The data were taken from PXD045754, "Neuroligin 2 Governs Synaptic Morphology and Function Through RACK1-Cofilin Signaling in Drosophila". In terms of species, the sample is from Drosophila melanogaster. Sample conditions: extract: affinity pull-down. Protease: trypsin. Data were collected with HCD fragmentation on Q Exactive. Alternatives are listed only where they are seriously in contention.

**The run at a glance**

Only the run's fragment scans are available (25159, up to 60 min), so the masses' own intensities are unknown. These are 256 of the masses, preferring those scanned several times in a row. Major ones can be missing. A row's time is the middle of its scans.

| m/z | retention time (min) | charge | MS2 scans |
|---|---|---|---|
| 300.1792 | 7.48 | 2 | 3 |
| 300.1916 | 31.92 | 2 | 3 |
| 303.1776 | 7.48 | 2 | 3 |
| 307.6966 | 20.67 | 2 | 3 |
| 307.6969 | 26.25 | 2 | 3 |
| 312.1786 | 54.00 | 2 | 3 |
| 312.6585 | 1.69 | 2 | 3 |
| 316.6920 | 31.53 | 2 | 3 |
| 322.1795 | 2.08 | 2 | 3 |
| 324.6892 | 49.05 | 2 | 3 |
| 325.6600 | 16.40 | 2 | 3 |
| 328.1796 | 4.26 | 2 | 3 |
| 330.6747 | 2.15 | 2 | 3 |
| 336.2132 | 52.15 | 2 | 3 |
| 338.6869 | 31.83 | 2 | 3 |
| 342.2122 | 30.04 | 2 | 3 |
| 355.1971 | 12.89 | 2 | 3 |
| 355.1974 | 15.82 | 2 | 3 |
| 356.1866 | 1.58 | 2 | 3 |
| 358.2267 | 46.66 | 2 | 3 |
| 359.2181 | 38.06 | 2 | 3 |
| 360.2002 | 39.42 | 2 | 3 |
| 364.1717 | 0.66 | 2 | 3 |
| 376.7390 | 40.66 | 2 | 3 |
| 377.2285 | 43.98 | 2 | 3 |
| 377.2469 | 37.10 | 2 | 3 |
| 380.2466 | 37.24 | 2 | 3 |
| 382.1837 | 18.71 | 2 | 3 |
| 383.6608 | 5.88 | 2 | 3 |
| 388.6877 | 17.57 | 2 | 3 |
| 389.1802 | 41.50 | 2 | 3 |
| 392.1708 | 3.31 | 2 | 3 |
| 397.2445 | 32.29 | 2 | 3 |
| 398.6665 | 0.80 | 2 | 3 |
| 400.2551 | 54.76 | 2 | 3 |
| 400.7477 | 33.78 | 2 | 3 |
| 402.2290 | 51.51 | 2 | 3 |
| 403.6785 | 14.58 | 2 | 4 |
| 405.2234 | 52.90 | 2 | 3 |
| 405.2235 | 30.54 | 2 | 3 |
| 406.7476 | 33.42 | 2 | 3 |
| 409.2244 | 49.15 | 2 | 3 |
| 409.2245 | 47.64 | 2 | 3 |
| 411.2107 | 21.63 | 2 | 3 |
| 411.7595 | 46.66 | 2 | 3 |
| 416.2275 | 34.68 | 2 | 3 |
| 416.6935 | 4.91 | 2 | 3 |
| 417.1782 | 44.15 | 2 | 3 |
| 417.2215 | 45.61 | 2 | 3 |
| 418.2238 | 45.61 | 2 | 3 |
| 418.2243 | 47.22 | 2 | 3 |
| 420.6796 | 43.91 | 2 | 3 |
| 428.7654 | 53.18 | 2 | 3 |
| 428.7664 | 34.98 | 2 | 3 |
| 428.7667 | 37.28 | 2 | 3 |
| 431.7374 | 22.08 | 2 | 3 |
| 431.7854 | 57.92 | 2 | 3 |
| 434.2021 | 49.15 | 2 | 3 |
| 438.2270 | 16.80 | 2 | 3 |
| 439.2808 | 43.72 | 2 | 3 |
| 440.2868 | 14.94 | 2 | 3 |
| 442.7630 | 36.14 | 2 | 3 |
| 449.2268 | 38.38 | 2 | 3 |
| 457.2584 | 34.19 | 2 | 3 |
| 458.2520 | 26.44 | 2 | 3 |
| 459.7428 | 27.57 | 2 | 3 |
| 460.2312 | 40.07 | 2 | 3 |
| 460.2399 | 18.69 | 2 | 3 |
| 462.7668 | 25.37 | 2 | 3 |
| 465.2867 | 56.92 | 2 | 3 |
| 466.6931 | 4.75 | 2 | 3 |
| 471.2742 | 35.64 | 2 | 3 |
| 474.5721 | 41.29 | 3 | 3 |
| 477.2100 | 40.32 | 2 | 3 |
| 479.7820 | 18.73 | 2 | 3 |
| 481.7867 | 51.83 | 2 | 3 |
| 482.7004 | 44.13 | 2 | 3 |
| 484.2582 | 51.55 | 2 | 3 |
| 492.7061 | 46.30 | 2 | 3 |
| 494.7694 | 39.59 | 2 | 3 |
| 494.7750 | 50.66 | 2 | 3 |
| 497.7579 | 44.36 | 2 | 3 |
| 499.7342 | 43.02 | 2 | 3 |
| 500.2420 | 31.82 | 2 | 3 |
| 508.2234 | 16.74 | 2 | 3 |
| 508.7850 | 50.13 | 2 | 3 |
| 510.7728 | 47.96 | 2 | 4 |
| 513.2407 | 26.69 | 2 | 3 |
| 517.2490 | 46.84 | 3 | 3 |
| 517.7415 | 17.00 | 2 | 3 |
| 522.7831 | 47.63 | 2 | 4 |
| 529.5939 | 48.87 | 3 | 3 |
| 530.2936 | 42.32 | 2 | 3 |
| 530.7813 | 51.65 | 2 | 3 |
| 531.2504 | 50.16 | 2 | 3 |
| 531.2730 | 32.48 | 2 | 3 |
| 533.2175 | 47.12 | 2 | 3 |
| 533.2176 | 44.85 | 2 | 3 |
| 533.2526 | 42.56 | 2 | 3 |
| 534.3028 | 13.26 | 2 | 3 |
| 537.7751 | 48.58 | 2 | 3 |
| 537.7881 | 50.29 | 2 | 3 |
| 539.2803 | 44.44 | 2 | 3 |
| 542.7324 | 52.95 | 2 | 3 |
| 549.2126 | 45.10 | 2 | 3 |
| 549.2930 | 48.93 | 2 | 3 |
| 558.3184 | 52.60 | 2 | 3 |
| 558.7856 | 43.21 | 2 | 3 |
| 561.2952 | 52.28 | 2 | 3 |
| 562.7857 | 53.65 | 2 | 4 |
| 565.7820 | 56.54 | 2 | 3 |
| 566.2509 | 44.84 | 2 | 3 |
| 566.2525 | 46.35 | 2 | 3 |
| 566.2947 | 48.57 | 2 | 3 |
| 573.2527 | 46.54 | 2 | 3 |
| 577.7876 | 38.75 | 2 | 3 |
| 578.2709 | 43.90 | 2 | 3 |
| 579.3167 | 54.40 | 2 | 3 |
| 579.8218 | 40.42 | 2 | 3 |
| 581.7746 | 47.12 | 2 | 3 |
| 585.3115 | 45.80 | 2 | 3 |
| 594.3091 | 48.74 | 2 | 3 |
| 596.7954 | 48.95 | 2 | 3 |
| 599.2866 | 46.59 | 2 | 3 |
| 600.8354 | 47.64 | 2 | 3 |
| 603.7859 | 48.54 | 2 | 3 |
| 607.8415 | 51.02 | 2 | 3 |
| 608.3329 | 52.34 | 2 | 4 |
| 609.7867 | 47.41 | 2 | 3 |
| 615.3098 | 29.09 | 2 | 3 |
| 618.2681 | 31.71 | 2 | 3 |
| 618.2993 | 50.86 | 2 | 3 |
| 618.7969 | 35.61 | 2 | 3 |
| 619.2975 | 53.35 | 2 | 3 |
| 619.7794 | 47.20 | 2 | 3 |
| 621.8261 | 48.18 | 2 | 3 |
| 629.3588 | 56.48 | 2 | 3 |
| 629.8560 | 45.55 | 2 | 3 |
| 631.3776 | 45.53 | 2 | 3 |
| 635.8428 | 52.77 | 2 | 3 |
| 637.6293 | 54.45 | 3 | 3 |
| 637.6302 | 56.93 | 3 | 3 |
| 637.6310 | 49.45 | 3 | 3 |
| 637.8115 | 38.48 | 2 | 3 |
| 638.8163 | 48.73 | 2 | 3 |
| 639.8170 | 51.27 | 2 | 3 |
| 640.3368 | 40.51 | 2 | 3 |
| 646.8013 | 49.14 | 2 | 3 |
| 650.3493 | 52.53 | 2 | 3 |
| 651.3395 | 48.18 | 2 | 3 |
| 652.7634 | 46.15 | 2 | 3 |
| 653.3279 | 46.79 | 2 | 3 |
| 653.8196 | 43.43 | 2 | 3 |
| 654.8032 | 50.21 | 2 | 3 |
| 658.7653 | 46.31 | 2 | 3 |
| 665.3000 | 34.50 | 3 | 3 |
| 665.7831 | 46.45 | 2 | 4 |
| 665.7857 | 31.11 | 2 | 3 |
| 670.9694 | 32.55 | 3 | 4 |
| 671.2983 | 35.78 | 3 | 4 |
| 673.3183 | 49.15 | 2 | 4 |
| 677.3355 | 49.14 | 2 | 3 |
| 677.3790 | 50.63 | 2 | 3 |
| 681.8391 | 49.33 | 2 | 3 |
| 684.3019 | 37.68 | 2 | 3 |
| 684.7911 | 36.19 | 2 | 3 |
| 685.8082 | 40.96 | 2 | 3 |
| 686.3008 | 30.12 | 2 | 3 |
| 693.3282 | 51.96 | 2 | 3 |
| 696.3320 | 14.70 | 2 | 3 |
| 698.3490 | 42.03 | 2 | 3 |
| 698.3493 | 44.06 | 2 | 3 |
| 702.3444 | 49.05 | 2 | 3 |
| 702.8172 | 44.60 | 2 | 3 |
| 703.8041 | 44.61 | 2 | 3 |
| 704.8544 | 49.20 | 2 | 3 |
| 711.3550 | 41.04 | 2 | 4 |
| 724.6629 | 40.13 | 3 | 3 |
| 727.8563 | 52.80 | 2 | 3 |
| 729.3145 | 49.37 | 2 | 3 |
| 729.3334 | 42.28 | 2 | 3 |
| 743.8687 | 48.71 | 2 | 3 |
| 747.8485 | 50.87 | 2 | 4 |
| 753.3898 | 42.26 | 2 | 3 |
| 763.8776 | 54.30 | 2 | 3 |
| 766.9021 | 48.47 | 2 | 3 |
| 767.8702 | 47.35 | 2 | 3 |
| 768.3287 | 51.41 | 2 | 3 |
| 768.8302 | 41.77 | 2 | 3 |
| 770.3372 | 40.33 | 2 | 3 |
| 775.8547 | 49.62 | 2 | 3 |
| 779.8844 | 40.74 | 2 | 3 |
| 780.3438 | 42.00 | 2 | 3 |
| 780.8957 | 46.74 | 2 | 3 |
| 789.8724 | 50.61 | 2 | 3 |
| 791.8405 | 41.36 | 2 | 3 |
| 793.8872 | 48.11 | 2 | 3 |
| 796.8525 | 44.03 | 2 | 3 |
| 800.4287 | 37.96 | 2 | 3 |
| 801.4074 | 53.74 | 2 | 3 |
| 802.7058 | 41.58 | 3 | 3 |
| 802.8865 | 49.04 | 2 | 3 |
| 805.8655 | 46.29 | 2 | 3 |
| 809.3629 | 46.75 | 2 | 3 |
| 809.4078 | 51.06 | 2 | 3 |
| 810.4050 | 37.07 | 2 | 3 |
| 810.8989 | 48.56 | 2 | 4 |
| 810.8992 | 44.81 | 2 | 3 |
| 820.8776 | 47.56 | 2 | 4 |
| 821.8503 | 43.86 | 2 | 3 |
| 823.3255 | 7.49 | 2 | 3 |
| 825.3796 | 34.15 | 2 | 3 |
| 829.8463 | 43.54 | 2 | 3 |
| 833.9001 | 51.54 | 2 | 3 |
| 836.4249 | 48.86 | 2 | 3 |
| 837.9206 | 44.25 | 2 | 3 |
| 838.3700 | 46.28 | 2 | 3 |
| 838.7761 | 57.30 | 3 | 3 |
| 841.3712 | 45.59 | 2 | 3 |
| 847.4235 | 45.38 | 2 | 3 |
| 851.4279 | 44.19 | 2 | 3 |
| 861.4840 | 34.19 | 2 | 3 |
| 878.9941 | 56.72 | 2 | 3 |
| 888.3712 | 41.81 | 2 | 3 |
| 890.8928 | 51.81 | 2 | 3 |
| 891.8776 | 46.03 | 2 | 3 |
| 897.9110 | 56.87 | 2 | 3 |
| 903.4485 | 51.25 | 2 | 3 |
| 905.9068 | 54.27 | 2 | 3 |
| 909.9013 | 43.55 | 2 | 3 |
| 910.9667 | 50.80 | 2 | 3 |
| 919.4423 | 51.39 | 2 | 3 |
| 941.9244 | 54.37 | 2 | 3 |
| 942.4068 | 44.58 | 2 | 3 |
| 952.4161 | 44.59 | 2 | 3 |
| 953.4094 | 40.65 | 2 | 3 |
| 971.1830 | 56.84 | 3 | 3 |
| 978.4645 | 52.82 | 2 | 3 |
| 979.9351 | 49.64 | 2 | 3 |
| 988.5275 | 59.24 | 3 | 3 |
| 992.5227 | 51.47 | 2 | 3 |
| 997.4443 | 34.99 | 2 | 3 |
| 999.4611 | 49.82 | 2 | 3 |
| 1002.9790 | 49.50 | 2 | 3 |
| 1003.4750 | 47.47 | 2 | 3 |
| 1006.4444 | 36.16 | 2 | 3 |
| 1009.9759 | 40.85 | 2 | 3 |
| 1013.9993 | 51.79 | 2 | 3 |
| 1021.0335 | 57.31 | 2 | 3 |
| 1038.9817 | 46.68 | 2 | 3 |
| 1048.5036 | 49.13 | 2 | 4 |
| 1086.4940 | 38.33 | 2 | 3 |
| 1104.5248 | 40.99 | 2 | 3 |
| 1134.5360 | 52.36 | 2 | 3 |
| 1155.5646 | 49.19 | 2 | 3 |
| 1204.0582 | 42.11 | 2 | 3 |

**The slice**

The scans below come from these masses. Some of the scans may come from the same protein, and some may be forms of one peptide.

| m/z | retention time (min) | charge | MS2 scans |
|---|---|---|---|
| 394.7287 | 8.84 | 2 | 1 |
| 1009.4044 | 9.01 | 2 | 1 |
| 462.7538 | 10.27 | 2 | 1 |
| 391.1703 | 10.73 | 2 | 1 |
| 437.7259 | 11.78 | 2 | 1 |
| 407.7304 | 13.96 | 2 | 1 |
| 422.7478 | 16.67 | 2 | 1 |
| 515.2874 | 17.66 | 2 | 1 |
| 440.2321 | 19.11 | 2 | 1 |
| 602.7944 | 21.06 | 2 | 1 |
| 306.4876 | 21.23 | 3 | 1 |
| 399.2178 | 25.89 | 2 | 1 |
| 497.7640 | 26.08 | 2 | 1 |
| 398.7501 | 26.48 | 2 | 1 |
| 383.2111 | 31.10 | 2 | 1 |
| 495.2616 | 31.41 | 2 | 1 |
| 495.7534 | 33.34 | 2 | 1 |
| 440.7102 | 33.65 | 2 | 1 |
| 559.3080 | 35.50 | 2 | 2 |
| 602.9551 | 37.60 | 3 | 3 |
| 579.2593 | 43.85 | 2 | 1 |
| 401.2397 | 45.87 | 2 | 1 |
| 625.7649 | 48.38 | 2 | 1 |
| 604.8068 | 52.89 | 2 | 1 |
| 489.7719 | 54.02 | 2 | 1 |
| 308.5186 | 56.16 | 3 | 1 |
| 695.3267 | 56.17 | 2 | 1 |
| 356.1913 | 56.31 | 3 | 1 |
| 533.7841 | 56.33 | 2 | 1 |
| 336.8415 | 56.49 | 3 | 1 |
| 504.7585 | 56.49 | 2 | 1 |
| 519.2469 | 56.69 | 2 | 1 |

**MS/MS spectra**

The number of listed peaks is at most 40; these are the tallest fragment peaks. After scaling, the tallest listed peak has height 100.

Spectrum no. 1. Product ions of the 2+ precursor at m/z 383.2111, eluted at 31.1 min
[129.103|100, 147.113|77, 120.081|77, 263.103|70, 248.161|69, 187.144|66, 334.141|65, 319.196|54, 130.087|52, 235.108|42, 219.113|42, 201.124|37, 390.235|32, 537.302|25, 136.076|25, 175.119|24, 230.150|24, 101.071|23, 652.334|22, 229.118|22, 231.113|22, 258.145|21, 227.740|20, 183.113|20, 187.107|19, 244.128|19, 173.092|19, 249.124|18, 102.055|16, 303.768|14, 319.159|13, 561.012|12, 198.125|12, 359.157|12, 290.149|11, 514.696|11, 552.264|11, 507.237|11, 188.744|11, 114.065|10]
Ions assigned: 120.081 immonium F, 129.103 y1-H2O, 130.087 y1-NH3, 147.113 y1, 173.092 int(AT), 187.107 y4-NH3^2+, 201.124 a2, 219.113 int(FA), 229.118 b2, 230.150 y2-H2O, 235.108 int(DF-CO), 244.128 int(AAT), 248.161 y2, 263.103 int(DF), 290.149 int(FAA), 319.196 y3, 334.141 int(DFA), 390.235 y4, 537.302 y5, 652.334 y6
Best match: IDFAATK, probability 0.99

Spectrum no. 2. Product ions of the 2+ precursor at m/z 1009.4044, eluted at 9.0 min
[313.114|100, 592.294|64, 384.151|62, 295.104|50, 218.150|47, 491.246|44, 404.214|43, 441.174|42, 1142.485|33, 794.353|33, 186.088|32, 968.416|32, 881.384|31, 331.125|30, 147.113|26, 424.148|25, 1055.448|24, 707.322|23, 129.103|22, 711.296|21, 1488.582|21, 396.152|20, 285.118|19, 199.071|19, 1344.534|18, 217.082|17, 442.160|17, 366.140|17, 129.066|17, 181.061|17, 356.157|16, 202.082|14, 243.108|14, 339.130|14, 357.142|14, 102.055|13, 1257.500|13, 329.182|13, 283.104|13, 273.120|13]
Ions assigned: 102.055 a1, 129.066 int(AG), 129.103 y1-H2O, 147.113 y1, 186.088 int(NA), 199.071 b2-H2O, 202.082 int(SN), 217.082 b2, 218.150 y2, 243.108 int(NAG), 273.120 int(SNA), 313.114 b3-H2O, 329.182 y3-H2O, 331.125 b3, 384.151 b4-H2O, 404.214 y4, 441.174 b5-H2O, 442.160 b5-NH3, 491.246 y5, 592.294 y6, 707.322 y7, 794.353 y8, 881.384 y9, 968.416 y10, 1055.448 y11, 1142.485 y12, 1257.500 y13, 1344.534 y14, 1488.582 y16
Best match: ESNAGAGSSDSSSSSDTSGEAK, probability 0.99

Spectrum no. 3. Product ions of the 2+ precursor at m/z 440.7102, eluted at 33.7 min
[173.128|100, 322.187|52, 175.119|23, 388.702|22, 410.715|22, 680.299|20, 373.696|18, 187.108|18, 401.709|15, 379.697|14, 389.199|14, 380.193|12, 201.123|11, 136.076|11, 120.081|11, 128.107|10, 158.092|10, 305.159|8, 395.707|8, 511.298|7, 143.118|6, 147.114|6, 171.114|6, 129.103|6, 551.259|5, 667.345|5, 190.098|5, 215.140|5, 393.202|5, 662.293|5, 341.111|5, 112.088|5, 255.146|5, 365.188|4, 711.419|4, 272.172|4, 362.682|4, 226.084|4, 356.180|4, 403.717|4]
Ions assigned: 112.088 immonium R-NH3, 120.081 immonium F, 158.092 y1-NH3, 173.128 a2, 175.119 y1, 201.123 b2, 305.159 y2-NH3, 322.187 y2, 551.259 y4, 662.293 y5-H2O, 680.299 y5
Best match: SIENDFR, probability 0.95

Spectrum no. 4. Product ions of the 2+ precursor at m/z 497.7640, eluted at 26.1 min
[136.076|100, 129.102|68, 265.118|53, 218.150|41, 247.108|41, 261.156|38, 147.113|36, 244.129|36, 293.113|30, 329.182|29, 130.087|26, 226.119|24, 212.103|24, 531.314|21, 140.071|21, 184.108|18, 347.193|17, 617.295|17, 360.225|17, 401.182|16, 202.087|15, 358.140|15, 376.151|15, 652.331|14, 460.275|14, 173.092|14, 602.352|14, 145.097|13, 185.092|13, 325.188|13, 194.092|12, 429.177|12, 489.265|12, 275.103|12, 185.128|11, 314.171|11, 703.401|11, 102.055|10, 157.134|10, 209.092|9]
Ions assigned: 102.055 immonium E, 129.102 y1-H2O, 130.087 y1-NH3, 136.076 immonium Y, 147.113 y1, 212.103 b2-H2O, 244.129 y2-NH3, 261.156 y2, 325.188 b3-H2O, 360.225 y3, 489.265 y4, 617.295 b5-H2O, 652.331 y5
Best match: QTIYEVNK, probability 0.99

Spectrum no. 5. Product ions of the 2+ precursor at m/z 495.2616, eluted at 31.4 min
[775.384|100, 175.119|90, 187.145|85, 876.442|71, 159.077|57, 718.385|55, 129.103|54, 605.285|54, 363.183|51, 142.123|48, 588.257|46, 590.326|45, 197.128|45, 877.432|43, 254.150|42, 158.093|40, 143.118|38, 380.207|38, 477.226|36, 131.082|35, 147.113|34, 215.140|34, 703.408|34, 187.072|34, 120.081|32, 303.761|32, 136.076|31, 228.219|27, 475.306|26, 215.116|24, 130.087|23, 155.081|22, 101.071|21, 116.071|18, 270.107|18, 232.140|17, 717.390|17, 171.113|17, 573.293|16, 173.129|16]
Ions assigned: 101.071 immonium Q, 131.082 int(TG-CO), 143.118 int(GI-CO), 158.093 y1-NH3, 159.077 int(TG), 171.113 int(GI), 175.119 y1, 187.145 a2, 197.128 b2-H2O, 215.116 y2-NH3, 215.140 b2, 232.140 y2, 254.150 b3-H2O, 363.183 y3, 477.226 y4, 588.257 y5-NH3, 605.285 y5, 775.384 y7, 876.442 y8
Best match: ITGIQNMGR, probability 0.99

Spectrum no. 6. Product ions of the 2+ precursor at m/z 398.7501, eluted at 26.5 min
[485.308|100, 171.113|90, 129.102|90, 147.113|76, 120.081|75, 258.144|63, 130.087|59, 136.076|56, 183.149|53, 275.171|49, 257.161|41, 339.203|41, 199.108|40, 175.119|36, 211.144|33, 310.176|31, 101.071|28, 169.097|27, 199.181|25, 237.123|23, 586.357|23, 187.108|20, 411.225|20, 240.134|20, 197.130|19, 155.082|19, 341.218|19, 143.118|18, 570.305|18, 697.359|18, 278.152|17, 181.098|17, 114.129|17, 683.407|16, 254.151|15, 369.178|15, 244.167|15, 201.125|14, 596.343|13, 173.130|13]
Ions assigned: 101.071 immonium Q, 129.102 y1-H2O, 130.087 y1-NH3, 147.113 y1, 183.149 a2, 211.144 b2, 257.161 y2-H2O, 258.144 y2-NH3, 275.171 y2, 339.203 int(PIQ), 485.308 y4, 586.357 y5, 683.407 y6
Best match: IPTPIQK, probability 0.99

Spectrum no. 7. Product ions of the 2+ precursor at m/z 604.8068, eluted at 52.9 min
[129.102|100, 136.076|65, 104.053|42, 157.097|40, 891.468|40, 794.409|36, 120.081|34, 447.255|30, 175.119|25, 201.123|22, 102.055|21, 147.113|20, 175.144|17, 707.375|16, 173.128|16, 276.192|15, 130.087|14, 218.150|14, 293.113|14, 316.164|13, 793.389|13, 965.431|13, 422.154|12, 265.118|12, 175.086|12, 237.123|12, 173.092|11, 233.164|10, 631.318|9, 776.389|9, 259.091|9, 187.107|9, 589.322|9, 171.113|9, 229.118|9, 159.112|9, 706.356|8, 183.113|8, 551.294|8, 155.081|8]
Ions assigned: 104.053 immonium M, 136.076 immonium Y, 159.112 a2, 175.119 y1, 187.107 b2, 551.294 y4, 707.375 y6, 794.409 y7, 891.468 y8
Best match: VSMPSGVNYVR, probability 0.99

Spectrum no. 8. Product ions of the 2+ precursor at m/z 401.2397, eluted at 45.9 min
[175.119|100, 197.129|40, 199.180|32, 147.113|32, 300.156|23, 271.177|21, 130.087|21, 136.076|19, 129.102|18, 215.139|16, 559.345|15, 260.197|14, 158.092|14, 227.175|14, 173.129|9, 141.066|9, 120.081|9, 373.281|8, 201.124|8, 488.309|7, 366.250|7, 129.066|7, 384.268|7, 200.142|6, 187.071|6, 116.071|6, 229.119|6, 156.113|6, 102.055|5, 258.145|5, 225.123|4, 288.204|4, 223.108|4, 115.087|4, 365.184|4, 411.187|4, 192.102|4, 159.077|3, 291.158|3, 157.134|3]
Ions assigned: -
Best match: none found

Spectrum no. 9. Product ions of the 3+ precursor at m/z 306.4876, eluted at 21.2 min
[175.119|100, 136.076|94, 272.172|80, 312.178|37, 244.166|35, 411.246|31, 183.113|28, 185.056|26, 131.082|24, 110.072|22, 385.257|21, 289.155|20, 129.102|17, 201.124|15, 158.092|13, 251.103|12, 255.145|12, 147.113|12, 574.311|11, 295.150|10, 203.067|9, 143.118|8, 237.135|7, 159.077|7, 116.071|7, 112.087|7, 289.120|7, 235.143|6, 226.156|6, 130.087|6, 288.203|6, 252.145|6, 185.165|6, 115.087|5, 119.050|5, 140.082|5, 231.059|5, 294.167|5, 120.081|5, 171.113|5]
Ions assigned: 110.072 immonium H, 112.087 immonium R-NH3, 136.076 immonium Y, 158.092 y1-NH3, 175.119 y1, 201.124 a2, 203.067 int(DD-CO), 231.059 int(DD), 237.135 int(VH), 294.167 y2-H2O, 295.150 y2-NH3, 312.178 y2, 411.246 y3, 574.311 y4
Best match: IDDYVHR, probability 0.99

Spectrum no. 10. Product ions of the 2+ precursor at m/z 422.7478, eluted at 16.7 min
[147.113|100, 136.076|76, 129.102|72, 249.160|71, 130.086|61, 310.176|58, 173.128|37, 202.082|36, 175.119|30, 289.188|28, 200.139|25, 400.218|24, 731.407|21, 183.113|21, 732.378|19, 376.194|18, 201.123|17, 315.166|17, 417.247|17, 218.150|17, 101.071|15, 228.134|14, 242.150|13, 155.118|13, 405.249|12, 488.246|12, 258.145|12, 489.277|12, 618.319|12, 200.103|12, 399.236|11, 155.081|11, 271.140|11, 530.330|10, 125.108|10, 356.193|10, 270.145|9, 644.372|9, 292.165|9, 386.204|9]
Ions assigned: 101.071 immonium Q, 129.102 y1-H2O, 130.086 y1-NH3, 147.113 y1, 173.128 a2, 183.113 b2-H2O, 200.139 y2-H2O, 201.123 b2, 218.150 y2, 271.140 int(QAA), 289.188 y3, 315.166 b3, 356.193 int(NIQ), 399.236 y4-H2O, 400.218 y4-NH3, 417.247 y4, 530.330 y5, 644.372 y6, 731.407 y7
Best match: LSNIQAAK, probability 0.99

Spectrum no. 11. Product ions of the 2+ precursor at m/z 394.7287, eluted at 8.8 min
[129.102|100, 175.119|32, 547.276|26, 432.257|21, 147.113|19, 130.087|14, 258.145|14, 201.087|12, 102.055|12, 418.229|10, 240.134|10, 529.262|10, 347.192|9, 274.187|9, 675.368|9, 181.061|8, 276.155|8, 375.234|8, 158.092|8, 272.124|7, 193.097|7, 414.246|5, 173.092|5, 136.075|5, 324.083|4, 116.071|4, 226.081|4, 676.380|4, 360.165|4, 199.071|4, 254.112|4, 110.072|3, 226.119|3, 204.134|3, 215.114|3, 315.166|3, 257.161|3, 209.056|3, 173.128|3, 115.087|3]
Ions assigned: 102.055 immonium E, 129.102 y1-H2O, 130.087 y1-NH3, 147.113 y1, 254.112 int(EAA-H2O), 258.145 y2-H2O, 272.124 int(EAA), 276.155 y2, 347.192 y3, 418.229 y4, 529.262 y5-H2O, 547.276 y5, 675.368 y6
Best match: LKEAAEK, probability 0.99

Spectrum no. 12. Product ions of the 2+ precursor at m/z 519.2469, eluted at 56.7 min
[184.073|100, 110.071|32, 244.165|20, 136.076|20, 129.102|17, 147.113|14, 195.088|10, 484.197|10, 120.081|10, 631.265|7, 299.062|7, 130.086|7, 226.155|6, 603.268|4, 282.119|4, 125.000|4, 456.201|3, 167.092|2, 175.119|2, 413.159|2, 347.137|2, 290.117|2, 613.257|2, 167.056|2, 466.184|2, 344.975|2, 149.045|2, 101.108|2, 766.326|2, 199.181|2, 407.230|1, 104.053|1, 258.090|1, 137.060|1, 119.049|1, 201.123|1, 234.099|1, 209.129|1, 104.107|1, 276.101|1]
Ions assigned: 101.108 immonium K, 104.053 immonium M, 110.071 immonium H, 120.081 immonium F, 129.102 y1-H2O, 130.086 y1-NH3, 136.076 immonium Y, 147.113 y1, 167.092 a2, 195.088 b2, 226.155 y2-H2O, 244.165 y2, 258.090 int(GSM-H2O), 276.101 int(GSM), 282.119 b3, 290.117 int(SMA), 347.137 int(GSMA), 407.230 y3, 413.159 b4, 456.201 a5, 466.184 b5-H2O, 484.197 b5, 603.268 a6, 613.257 b6-H2O, 631.265 b6
Best match: HGSMAFYPK, probability 0.99

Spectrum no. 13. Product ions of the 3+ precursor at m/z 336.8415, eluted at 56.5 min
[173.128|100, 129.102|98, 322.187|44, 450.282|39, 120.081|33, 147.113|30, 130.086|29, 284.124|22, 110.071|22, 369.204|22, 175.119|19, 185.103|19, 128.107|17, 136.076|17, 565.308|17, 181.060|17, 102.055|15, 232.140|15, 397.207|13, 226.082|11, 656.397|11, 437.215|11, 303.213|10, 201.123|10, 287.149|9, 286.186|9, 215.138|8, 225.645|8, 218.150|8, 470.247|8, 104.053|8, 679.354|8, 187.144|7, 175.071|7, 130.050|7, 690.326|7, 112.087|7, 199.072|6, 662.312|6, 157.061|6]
Compared with scan 3, this peptide measures about 128.10 Da heavier. Shared peaks include that scan's b2. Moved by the same mass: scan 3's y1 to 303.213 (y2 here), y2 to 450.282 (y3 here), y4 to 679.354 (y5 here).
Ions assigned: 102.055 immonium E, 112.087 immonium R-NH3, 120.081 immonium F, 129.102 y1-H2O, 130.086 y1-NH3, 147.113 y1, 173.128 a2, 201.123 b2, 225.645 y3^2+, 286.186 y2-NH3, 303.213 y2, 450.282 y3, 565.308 y4, 679.354 y5
Best match: SIENDFRK, probability 0.99

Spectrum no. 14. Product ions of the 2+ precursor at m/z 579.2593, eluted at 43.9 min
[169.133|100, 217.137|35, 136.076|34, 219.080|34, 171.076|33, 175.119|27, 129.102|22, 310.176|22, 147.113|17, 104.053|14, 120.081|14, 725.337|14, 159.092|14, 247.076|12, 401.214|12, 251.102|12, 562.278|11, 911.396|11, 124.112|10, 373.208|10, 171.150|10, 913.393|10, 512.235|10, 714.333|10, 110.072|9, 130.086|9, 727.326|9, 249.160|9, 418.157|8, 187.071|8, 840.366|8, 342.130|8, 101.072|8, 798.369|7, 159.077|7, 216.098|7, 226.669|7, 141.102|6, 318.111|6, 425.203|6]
Ions assigned: 104.053 immonium M, 129.102 y1-H2O, 130.086 y1-NH3, 136.076 immonium Y, 147.113 y1, 217.137 a2, 310.176 y2, 318.111 int(MDA), 418.157 int(TNSD), 425.203 y3, 512.235 y4, 727.326 y6, 798.369 y7, 913.393 y8
Best match: LMDATNSDYK, probability 0.99

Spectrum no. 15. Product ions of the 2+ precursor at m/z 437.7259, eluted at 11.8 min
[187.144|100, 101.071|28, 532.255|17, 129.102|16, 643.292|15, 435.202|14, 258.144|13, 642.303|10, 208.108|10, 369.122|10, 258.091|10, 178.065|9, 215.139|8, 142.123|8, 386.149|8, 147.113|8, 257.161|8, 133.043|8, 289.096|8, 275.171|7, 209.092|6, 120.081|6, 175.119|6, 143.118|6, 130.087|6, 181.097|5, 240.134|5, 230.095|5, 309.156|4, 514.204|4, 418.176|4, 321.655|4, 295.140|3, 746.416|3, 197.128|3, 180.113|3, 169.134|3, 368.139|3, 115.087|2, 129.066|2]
Ions assigned: 101.071 immonium Q, 129.102 y1-H2O, 130.087 y1-NH3, 133.043 immonium C(cam), 147.113 y1, 187.144 a2, 197.128 b2-H2O, 215.139 b2, 230.095 int(PC(cam)-CO), 257.161 y2-H2O, 258.091 int(PC(cam)), 258.144 y2-NH3, 275.171 y2, 289.096 int(C(cam)Q), 386.149 int(QPC(cam)), 418.176 y3-NH3, 435.202 y3, 514.204 int(QPC(cam)Q), 532.255 y4, 643.292 y5-NH3
Best match: TIQPC(cam)QK, probability 0.99

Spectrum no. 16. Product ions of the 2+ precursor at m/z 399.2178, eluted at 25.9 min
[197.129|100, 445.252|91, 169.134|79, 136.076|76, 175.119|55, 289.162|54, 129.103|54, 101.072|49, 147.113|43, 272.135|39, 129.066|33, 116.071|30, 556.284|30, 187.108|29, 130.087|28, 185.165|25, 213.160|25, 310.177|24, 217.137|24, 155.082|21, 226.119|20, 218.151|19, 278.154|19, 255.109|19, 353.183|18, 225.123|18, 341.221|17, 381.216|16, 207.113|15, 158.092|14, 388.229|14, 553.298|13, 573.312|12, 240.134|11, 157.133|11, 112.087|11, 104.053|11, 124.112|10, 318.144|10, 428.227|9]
Ions assigned: 101.072 immonium Q, 112.087 immonium R-NH3, 158.092 y1-NH3, 175.119 y1, 197.129 a2, 207.113 b2-H2O, 225.123 b2, 272.135 y2-NH3, 289.162 y2, 353.183 b3, 388.229 y3, 428.227 y4-NH3, 445.252 y4, 556.284 y5-NH3, 573.312 y5
Best match: (pyro)-QIQGVNR, probability 0.99

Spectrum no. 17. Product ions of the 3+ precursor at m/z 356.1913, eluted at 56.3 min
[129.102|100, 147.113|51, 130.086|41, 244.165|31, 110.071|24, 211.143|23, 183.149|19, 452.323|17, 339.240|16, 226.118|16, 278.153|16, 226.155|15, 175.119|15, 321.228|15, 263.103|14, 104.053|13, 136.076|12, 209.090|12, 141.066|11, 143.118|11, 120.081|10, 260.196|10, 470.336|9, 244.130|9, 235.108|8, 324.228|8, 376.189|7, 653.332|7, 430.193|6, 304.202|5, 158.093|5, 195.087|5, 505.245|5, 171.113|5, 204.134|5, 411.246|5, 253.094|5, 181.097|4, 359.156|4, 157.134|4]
Ions assigned: 104.053 immonium M, 120.081 immonium F, 129.102 y1-H2O, 130.086 y1-NH3, 143.118 a2, 147.113 y1, 171.113 b2, 278.153 y2, 359.156 int(DKD), 376.189 int(DFL), 430.193 int(ADKD), 653.332 y5
Best match: VADKDFLMK, probability 0.99

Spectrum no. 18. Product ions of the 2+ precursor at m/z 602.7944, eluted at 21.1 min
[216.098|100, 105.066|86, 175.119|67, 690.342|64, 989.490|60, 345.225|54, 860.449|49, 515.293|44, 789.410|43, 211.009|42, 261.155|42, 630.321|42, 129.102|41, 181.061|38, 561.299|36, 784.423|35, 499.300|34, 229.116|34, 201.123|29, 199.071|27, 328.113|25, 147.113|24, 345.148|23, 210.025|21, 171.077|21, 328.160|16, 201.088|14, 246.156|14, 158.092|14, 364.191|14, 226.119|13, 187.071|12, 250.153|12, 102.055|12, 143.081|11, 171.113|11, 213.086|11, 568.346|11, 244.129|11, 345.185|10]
Ions assigned: 102.055 immonium E, 158.092 y1-NH3, 171.113 int(AV), 175.119 y1, 199.071 b2-NH3, 201.088 int(EA), 216.098 b2, 246.156 y2, 328.113 b3-NH3, 345.225 y3, 561.299 y5, 690.342 y6, 789.410 y7, 860.449 y8, 989.490 y9
Best match: SQEAVETDVAR, probability 0.99

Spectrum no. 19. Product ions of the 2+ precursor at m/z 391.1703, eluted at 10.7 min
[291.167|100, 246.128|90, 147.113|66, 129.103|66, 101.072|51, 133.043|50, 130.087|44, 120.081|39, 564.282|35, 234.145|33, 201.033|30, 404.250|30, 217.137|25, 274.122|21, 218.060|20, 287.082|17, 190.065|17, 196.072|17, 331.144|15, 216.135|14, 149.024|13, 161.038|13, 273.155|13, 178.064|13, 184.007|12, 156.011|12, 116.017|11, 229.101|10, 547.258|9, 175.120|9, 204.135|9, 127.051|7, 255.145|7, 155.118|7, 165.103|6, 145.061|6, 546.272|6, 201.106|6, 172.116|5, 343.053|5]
Ions assigned: 127.051 int(GS-H2O), 129.103 y1-H2O, 130.087 y1-NH3, 133.043 immonium C(cam), 145.061 int(GS), 147.113 y1, 190.065 a2, 216.135 y2-H2O, 218.060 b2, 234.145 y2, 246.128 int(C(cam)I-CO), 273.155 y3-H2O, 274.122 int(C(cam)I), 291.167 y3, 331.144 int(C(cam)IG), 404.250 y4, 546.272 y5-H2O, 547.258 y5-NH3, 564.282 y5
Best match: GC(cam)C(cam)IGSK, probability 0.99

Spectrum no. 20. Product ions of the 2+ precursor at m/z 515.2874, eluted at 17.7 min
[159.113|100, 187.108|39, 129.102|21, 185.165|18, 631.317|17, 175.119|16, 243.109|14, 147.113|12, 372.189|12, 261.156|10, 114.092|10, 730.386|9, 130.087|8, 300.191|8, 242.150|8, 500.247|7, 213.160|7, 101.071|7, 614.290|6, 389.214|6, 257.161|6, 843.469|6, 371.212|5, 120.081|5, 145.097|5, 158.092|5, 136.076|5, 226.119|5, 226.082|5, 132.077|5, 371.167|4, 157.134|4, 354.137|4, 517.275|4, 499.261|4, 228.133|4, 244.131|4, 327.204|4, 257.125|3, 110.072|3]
Ions assigned: 101.071 immonium Q, 129.102 y1-H2O, 130.087 y1-NH3, 147.113 y1, 159.113 a2, 185.165 int(VL-CO), 187.108 b2, 213.160 int(VL), 243.109 int(NQ), 244.131 y2-NH3, 257.125 int(QQ), 261.156 y2, 300.191 b3, 327.204 int(LVN), 371.167 int(NQQ), 372.189 y3-NH3, 389.214 y3, 499.261 y4-H2O, 500.247 y4-NH3, 517.275 y4, 614.290 y5-NH3, 631.317 y5, 730.386 y6, 843.469 y7
Best match: SVLVNQQNK, probability 0.99

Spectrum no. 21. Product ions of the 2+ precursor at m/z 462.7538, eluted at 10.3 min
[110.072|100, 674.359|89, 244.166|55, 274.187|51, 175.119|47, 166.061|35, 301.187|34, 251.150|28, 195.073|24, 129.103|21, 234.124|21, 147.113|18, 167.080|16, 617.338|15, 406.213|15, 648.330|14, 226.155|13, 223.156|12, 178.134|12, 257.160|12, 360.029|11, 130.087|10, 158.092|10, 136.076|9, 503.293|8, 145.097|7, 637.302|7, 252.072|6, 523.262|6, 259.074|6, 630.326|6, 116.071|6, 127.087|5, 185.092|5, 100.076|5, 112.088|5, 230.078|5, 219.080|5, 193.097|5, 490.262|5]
Ions assigned: 110.072 immonium H, 112.088 immonium R-NH3, 158.092 y1-NH3, 175.119 y1, 223.156 a2, 251.150 b2, 257.160 y2-NH3, 274.187 y2, 406.213 y8^2+, 503.293 y5, 523.262 b5, 617.338 y6, 674.359 y7
Best match: IHGNTGAVR, probability 0.99

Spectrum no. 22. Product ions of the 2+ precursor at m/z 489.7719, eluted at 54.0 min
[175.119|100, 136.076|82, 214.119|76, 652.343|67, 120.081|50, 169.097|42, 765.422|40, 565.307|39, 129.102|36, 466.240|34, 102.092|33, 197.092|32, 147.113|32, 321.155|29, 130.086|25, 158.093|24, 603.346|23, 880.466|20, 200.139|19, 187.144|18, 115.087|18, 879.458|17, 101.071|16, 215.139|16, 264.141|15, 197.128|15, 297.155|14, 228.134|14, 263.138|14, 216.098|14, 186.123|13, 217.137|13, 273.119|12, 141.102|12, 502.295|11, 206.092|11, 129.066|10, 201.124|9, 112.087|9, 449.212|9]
Ions assigned: 101.071 int(GA-CO), 112.087 immonium R-NH3, 129.066 int(GA), 136.076 immonium Y, 158.093 y1-NH3, 175.119 y1, 186.123 a2, 197.092 b2-NH3, 200.139 int(NL-CO), 201.124 int(LS), 214.119 b2, 228.134 int(NL), 321.155 y2-NH3, 449.212 y4-NH3, 466.240 y4, 565.307 y5, 652.343 y6, 765.422 y7, 879.458 y8
Best match: VNLSVGAYR, probability 0.99

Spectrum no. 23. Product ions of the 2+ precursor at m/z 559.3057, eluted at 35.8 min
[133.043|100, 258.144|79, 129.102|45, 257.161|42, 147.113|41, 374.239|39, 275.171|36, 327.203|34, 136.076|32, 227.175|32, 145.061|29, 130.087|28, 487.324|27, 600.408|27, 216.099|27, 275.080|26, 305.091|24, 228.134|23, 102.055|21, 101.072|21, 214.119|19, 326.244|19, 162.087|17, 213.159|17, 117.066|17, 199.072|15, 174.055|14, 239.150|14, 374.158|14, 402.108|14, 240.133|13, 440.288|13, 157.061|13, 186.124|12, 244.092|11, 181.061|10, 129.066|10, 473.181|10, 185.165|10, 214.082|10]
Ions assigned: 101.072 immonium Q, 117.066 a2, 129.102 y1-H2O, 130.087 y1-NH3, 133.043 immonium C(cam), 145.061 b2, 147.113 y1, 257.161 y2-H2O, 258.144 y2-NH3, 275.171 y2, 305.091 b3, 326.244 int(VLL), 327.203 int(NVL), 374.239 y3, 402.108 b4-NH3, 440.288 int(NVLL), 487.324 y4, 600.408 y5
Best match: SGC(cam)NVLLVQK, probability 0.99

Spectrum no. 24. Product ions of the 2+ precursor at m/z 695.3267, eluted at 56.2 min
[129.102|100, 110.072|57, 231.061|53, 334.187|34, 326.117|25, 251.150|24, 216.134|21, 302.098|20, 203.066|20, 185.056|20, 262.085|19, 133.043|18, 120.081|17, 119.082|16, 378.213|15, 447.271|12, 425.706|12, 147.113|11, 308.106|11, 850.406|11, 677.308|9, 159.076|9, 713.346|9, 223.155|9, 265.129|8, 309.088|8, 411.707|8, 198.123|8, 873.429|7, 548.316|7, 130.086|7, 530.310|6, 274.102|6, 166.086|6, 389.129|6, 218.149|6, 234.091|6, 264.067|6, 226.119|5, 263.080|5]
Ions assigned: 110.072 immonium H, 120.081 immonium F, 133.043 immonium C(cam), 166.086 y1, 203.066 a2, 231.061 b2, 274.102 a3, 302.098 b3, 308.106 y2-H2O, 326.117 y2, 334.187 int(PVH), 389.129 b4, 425.706 b8^2+, 447.271 int(PVHL), 548.316 int(PVHLT), 677.308 y5, 713.346 b7, 850.406 b8, 873.429 y7
Best match: DDASKPVHLTC(cam)F, probability 0.99

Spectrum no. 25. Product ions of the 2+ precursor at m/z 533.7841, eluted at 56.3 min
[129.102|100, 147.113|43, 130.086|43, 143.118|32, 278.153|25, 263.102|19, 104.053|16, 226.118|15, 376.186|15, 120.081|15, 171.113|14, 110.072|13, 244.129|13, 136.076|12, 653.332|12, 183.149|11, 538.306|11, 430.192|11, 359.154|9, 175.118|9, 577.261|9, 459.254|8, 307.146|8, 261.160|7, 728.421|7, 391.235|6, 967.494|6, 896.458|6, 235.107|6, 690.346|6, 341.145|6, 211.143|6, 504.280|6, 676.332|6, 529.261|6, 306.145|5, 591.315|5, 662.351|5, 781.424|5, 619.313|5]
Same neutral mass as scan 17, in a different charge state and at about the same time. Shared peaks include that scan's b2, y1, y2 and y5.
Ions assigned: 104.053 immonium M, 120.081 immonium F, 129.102 y1-H2O, 130.086 y1-NH3, 143.118 a2, 147.113 y1, 171.113 b2, 235.107 int(DF-CO), 244.129 int(DK), 261.160 int(FL), 263.102 int(DF), 278.153 y2, 359.154 int(DKD), 376.186 int(DFL), 391.235 y3, 430.192 int(ADKD), 504.280 int(KDFL), 529.261 b5, 538.306 y4, 653.332 y5, 676.332 b6, 781.424 y6, 896.458 y7, 967.494 y8
Best match: VADKDFLMK, probability 0.99

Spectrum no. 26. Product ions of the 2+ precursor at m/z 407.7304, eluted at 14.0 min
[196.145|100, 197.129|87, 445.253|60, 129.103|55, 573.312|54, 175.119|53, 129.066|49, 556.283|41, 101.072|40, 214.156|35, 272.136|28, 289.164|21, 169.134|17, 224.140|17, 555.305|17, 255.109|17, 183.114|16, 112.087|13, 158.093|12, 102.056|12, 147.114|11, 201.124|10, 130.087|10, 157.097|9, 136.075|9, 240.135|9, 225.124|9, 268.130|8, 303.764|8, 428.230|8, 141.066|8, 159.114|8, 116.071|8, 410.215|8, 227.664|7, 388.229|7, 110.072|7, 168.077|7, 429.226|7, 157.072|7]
Compared with scan 16, this peptide measures about 17.03 Da heavier. The peaks in common include that scan's y1, y2, y3, y4 and y5.
Ions assigned: 101.072 a1, 112.087 immonium R-NH3, 129.103 int(GV-CO), 157.097 int(GV), 158.093 y1-NH3, 175.119 y1, 214.156 a2, 224.140 b2-H2O, 225.124 b2-NH3, 272.136 y2-NH3, 289.164 y2, 388.229 y3, 428.230 y4-NH3, 445.253 y4, 556.283 y5-NH3, 573.312 y5
Best match: QIQGVNR, probability 0.99

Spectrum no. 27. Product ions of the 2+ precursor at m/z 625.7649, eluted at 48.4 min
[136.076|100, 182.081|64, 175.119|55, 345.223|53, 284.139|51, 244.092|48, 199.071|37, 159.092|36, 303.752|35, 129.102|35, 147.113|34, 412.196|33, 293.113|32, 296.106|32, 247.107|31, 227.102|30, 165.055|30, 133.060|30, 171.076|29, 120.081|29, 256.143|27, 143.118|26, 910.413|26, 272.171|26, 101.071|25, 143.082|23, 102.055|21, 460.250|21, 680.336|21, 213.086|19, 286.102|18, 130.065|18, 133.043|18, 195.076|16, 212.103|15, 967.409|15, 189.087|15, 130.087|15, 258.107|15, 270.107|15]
Ions assigned: -
Best match: not identified

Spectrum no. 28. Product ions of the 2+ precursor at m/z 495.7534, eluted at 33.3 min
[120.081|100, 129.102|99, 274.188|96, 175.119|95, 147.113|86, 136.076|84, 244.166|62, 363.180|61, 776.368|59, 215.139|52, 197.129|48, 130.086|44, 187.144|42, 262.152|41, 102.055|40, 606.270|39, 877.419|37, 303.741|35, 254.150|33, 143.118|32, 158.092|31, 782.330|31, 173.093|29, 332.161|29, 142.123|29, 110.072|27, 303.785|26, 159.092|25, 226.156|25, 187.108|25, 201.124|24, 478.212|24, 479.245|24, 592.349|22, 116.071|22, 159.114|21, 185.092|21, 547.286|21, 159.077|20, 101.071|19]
Relative to scan 5, this peptide measures about 0.98 Da heavier. Recurring here: scan 5's b2, y1 and y3. Moved by the same mass: that scan's y4 to 478.212, y5 to 606.270, y7 to 776.368, y8 to 877.419.
Ions assigned: 101.071 immonium Q, 158.092 y1-NH3, 175.119 y1, 187.144 a2, 197.129 b2-H2O, 215.139 b2, 244.166 a3, 254.150 b3-H2O, 363.180 y3, 478.212 y4, 606.270 y5, 776.368 y7, 877.419 y8
Best match: ITGIQN(deam)MGR, probability 0.99

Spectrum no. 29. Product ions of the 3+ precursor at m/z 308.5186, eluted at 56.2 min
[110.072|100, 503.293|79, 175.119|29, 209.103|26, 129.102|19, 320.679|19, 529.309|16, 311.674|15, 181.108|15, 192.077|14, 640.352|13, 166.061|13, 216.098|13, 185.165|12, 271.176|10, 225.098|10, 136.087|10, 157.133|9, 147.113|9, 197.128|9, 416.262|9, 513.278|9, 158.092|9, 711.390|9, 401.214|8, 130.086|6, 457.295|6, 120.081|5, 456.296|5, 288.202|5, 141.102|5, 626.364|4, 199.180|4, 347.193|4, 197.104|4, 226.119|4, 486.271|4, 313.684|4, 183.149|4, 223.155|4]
Ions assigned: 110.072 immonium H, 158.092 y1-NH3, 175.119 y1, 181.108 int(AH-CO), 185.165 a2, 197.104 int(HS-CO), 209.103 int(AH), 216.098 int(SQ), 225.098 int(HS), 271.176 y2-NH3, 288.202 y2, 311.674 y5-H2O^2+, 320.679 y5^2+, 347.193 y6-H2O^2+, 416.262 y3, 486.271 y4-NH3, 503.293 y4, 640.352 y5, 711.390 y6
Best match: VIAHSQIR, probability 0.99

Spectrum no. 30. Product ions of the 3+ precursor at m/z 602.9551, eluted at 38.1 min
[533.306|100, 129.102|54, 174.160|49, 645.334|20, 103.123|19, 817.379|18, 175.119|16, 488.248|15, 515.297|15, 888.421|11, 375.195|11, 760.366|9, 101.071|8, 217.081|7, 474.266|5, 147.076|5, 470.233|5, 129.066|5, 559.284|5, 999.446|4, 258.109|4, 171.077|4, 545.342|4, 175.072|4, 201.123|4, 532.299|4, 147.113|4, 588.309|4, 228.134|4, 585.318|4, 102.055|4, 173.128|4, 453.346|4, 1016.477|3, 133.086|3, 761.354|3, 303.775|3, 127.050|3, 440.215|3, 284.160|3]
Ions assigned: -
Best match: not identified

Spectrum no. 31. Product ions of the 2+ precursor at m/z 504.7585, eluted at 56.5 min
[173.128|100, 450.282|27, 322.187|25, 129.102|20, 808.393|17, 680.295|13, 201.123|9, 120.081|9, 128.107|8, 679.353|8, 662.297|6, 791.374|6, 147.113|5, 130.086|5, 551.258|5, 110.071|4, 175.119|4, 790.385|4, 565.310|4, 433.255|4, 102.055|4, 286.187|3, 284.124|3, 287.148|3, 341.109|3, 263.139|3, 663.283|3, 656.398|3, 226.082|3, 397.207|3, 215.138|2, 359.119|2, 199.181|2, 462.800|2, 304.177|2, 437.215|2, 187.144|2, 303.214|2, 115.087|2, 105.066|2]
Ions assigned: -
Best match: not identified

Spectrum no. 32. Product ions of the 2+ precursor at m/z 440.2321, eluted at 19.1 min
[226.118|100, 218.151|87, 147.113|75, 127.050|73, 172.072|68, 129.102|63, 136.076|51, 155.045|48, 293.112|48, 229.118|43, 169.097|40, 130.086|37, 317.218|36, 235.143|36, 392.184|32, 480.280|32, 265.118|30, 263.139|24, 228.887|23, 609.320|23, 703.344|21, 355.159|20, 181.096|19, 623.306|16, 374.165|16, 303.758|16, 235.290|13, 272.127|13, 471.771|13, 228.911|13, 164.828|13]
Ions assigned: 129.102 y1-H2O, 130.086 y1-NH3, 136.076 immonium Y, 147.113 y1, 155.045 b2-NH3, 172.072 b2, 218.151 y2, 229.118 int(VE), 235.143 int(YV-CO), 263.139 int(YV), 265.118 int(EY-CO), 293.112 int(EY), 317.218 y3, 392.184 int(VEY), 480.280 y4, 609.320 y5
Best match: GNVEYVAK, probability 0.99

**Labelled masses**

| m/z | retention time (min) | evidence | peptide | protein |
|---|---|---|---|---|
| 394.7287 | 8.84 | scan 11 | LKEAAEK | Hsc70-5 |
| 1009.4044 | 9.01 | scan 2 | ESNAGAGSSDSSSSSDTSGEAK | Hsc70-5 |
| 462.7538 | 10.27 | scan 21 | IHGNTGAVR | RpL35A |
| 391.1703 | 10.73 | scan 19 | GC(cam)C(cam)IGSK | RpL3 |
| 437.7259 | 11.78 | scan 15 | TIQPC(cam)QK | Hsc70-5 |
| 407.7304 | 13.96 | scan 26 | QIQGVNR | Nacalpha |
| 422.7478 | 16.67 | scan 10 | LSNIQAAK | CCT4 |
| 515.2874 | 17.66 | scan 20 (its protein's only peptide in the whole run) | SVLVNQQNK | Fatty acyl-CoA reductase (Q9W0Y5) (rests on one peptide) |
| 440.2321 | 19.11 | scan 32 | GNVEYVAK | Got1 |
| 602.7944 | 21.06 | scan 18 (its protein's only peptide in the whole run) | SQEAVETDVAR | Mcm3 (rests on one peptide) |
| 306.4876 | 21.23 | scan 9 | IDDYVHR | vas |
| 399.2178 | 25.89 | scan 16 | (pyro)-QIQGVNR | Nacalpha |
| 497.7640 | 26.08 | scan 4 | QTIYEVNK | vas |
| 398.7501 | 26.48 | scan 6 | IPTPIQK | vas |
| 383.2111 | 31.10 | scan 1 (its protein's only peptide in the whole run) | IDFAATK | Leukotriene A(4) hydrolase (Q9VJ39) (rests on one peptide) |
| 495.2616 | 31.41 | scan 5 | ITGIQNMGR | CCT4 |
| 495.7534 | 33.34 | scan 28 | ITGIQN(deam)MGR | CCT4 |
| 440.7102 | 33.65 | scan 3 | SIENDFR | RpL3 |
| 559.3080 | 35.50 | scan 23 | SGC(cam)NVLLVQK | CCT4 |
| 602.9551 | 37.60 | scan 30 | unassigned | - |
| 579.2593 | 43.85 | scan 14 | LMDATNSDYK | Lsp2 |
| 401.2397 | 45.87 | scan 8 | unassigned | - |
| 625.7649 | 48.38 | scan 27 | unassigned | - |
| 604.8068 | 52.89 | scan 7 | VSMPSGVNYVR | Prx6c |
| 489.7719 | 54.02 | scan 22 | VNLSVGAYR | Got1 |
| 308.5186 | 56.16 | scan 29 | VIAHSQIR | RpL3 |
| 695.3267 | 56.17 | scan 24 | DDASKPVHLTC(cam)F | RpL3 |
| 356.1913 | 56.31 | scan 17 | VADKDFLMK | Lsp2 |
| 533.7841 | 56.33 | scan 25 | VADKDFLMK | Lsp2 |
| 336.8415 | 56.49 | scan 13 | SIENDFRK | RpL3 |
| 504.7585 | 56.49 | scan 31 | unassigned | - |
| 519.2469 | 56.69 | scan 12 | HGSMAFYPK | RpL3 |

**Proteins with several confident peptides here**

- Scans 2, 11 and 15: 3 peptides of Heat shock 70 kDa protein cognate 5 (Hsc70-5, P29845). These scans cover residues 308-314, 362-368 and 660-681 of its 686 residues.
- Scans 3, 12, 13, 19, 24 and 29: 6 peptides of Large ribosomal subunit protein uL3 (RpL3, O16797). These scans cover residues 11-19, 35-46, 145-152, 162-169 and 335-341 of its 416 residues.
- Scans 4, 6 and 9: 3 peptides of ATP-dependent RNA helicase vasa (vas, P09052). These scans cover residues 267-273, 467-474 and 570-576 of its 661 residues.
- Scans 5, 10, 23 and 28: 3 peptides of T-complex protein 1 subunit delta (CCT4, Q9VK69). These scans cover residues 28-35, 287-296 and 369-377 of its 533 residues.
- Scans 14, 17 and 25: 2 peptides of Larval serum protein 2 (Lsp2, Q24388). These scans cover residues 28-36 and 588-597 of its 701 residues.
- Scans 22 and 32: 2 peptides of Aspartate aminotransferase, cytoplasmic (Got1, Q8IHB4). These scans cover residues 63-71 and 420-427 of its 448 residues.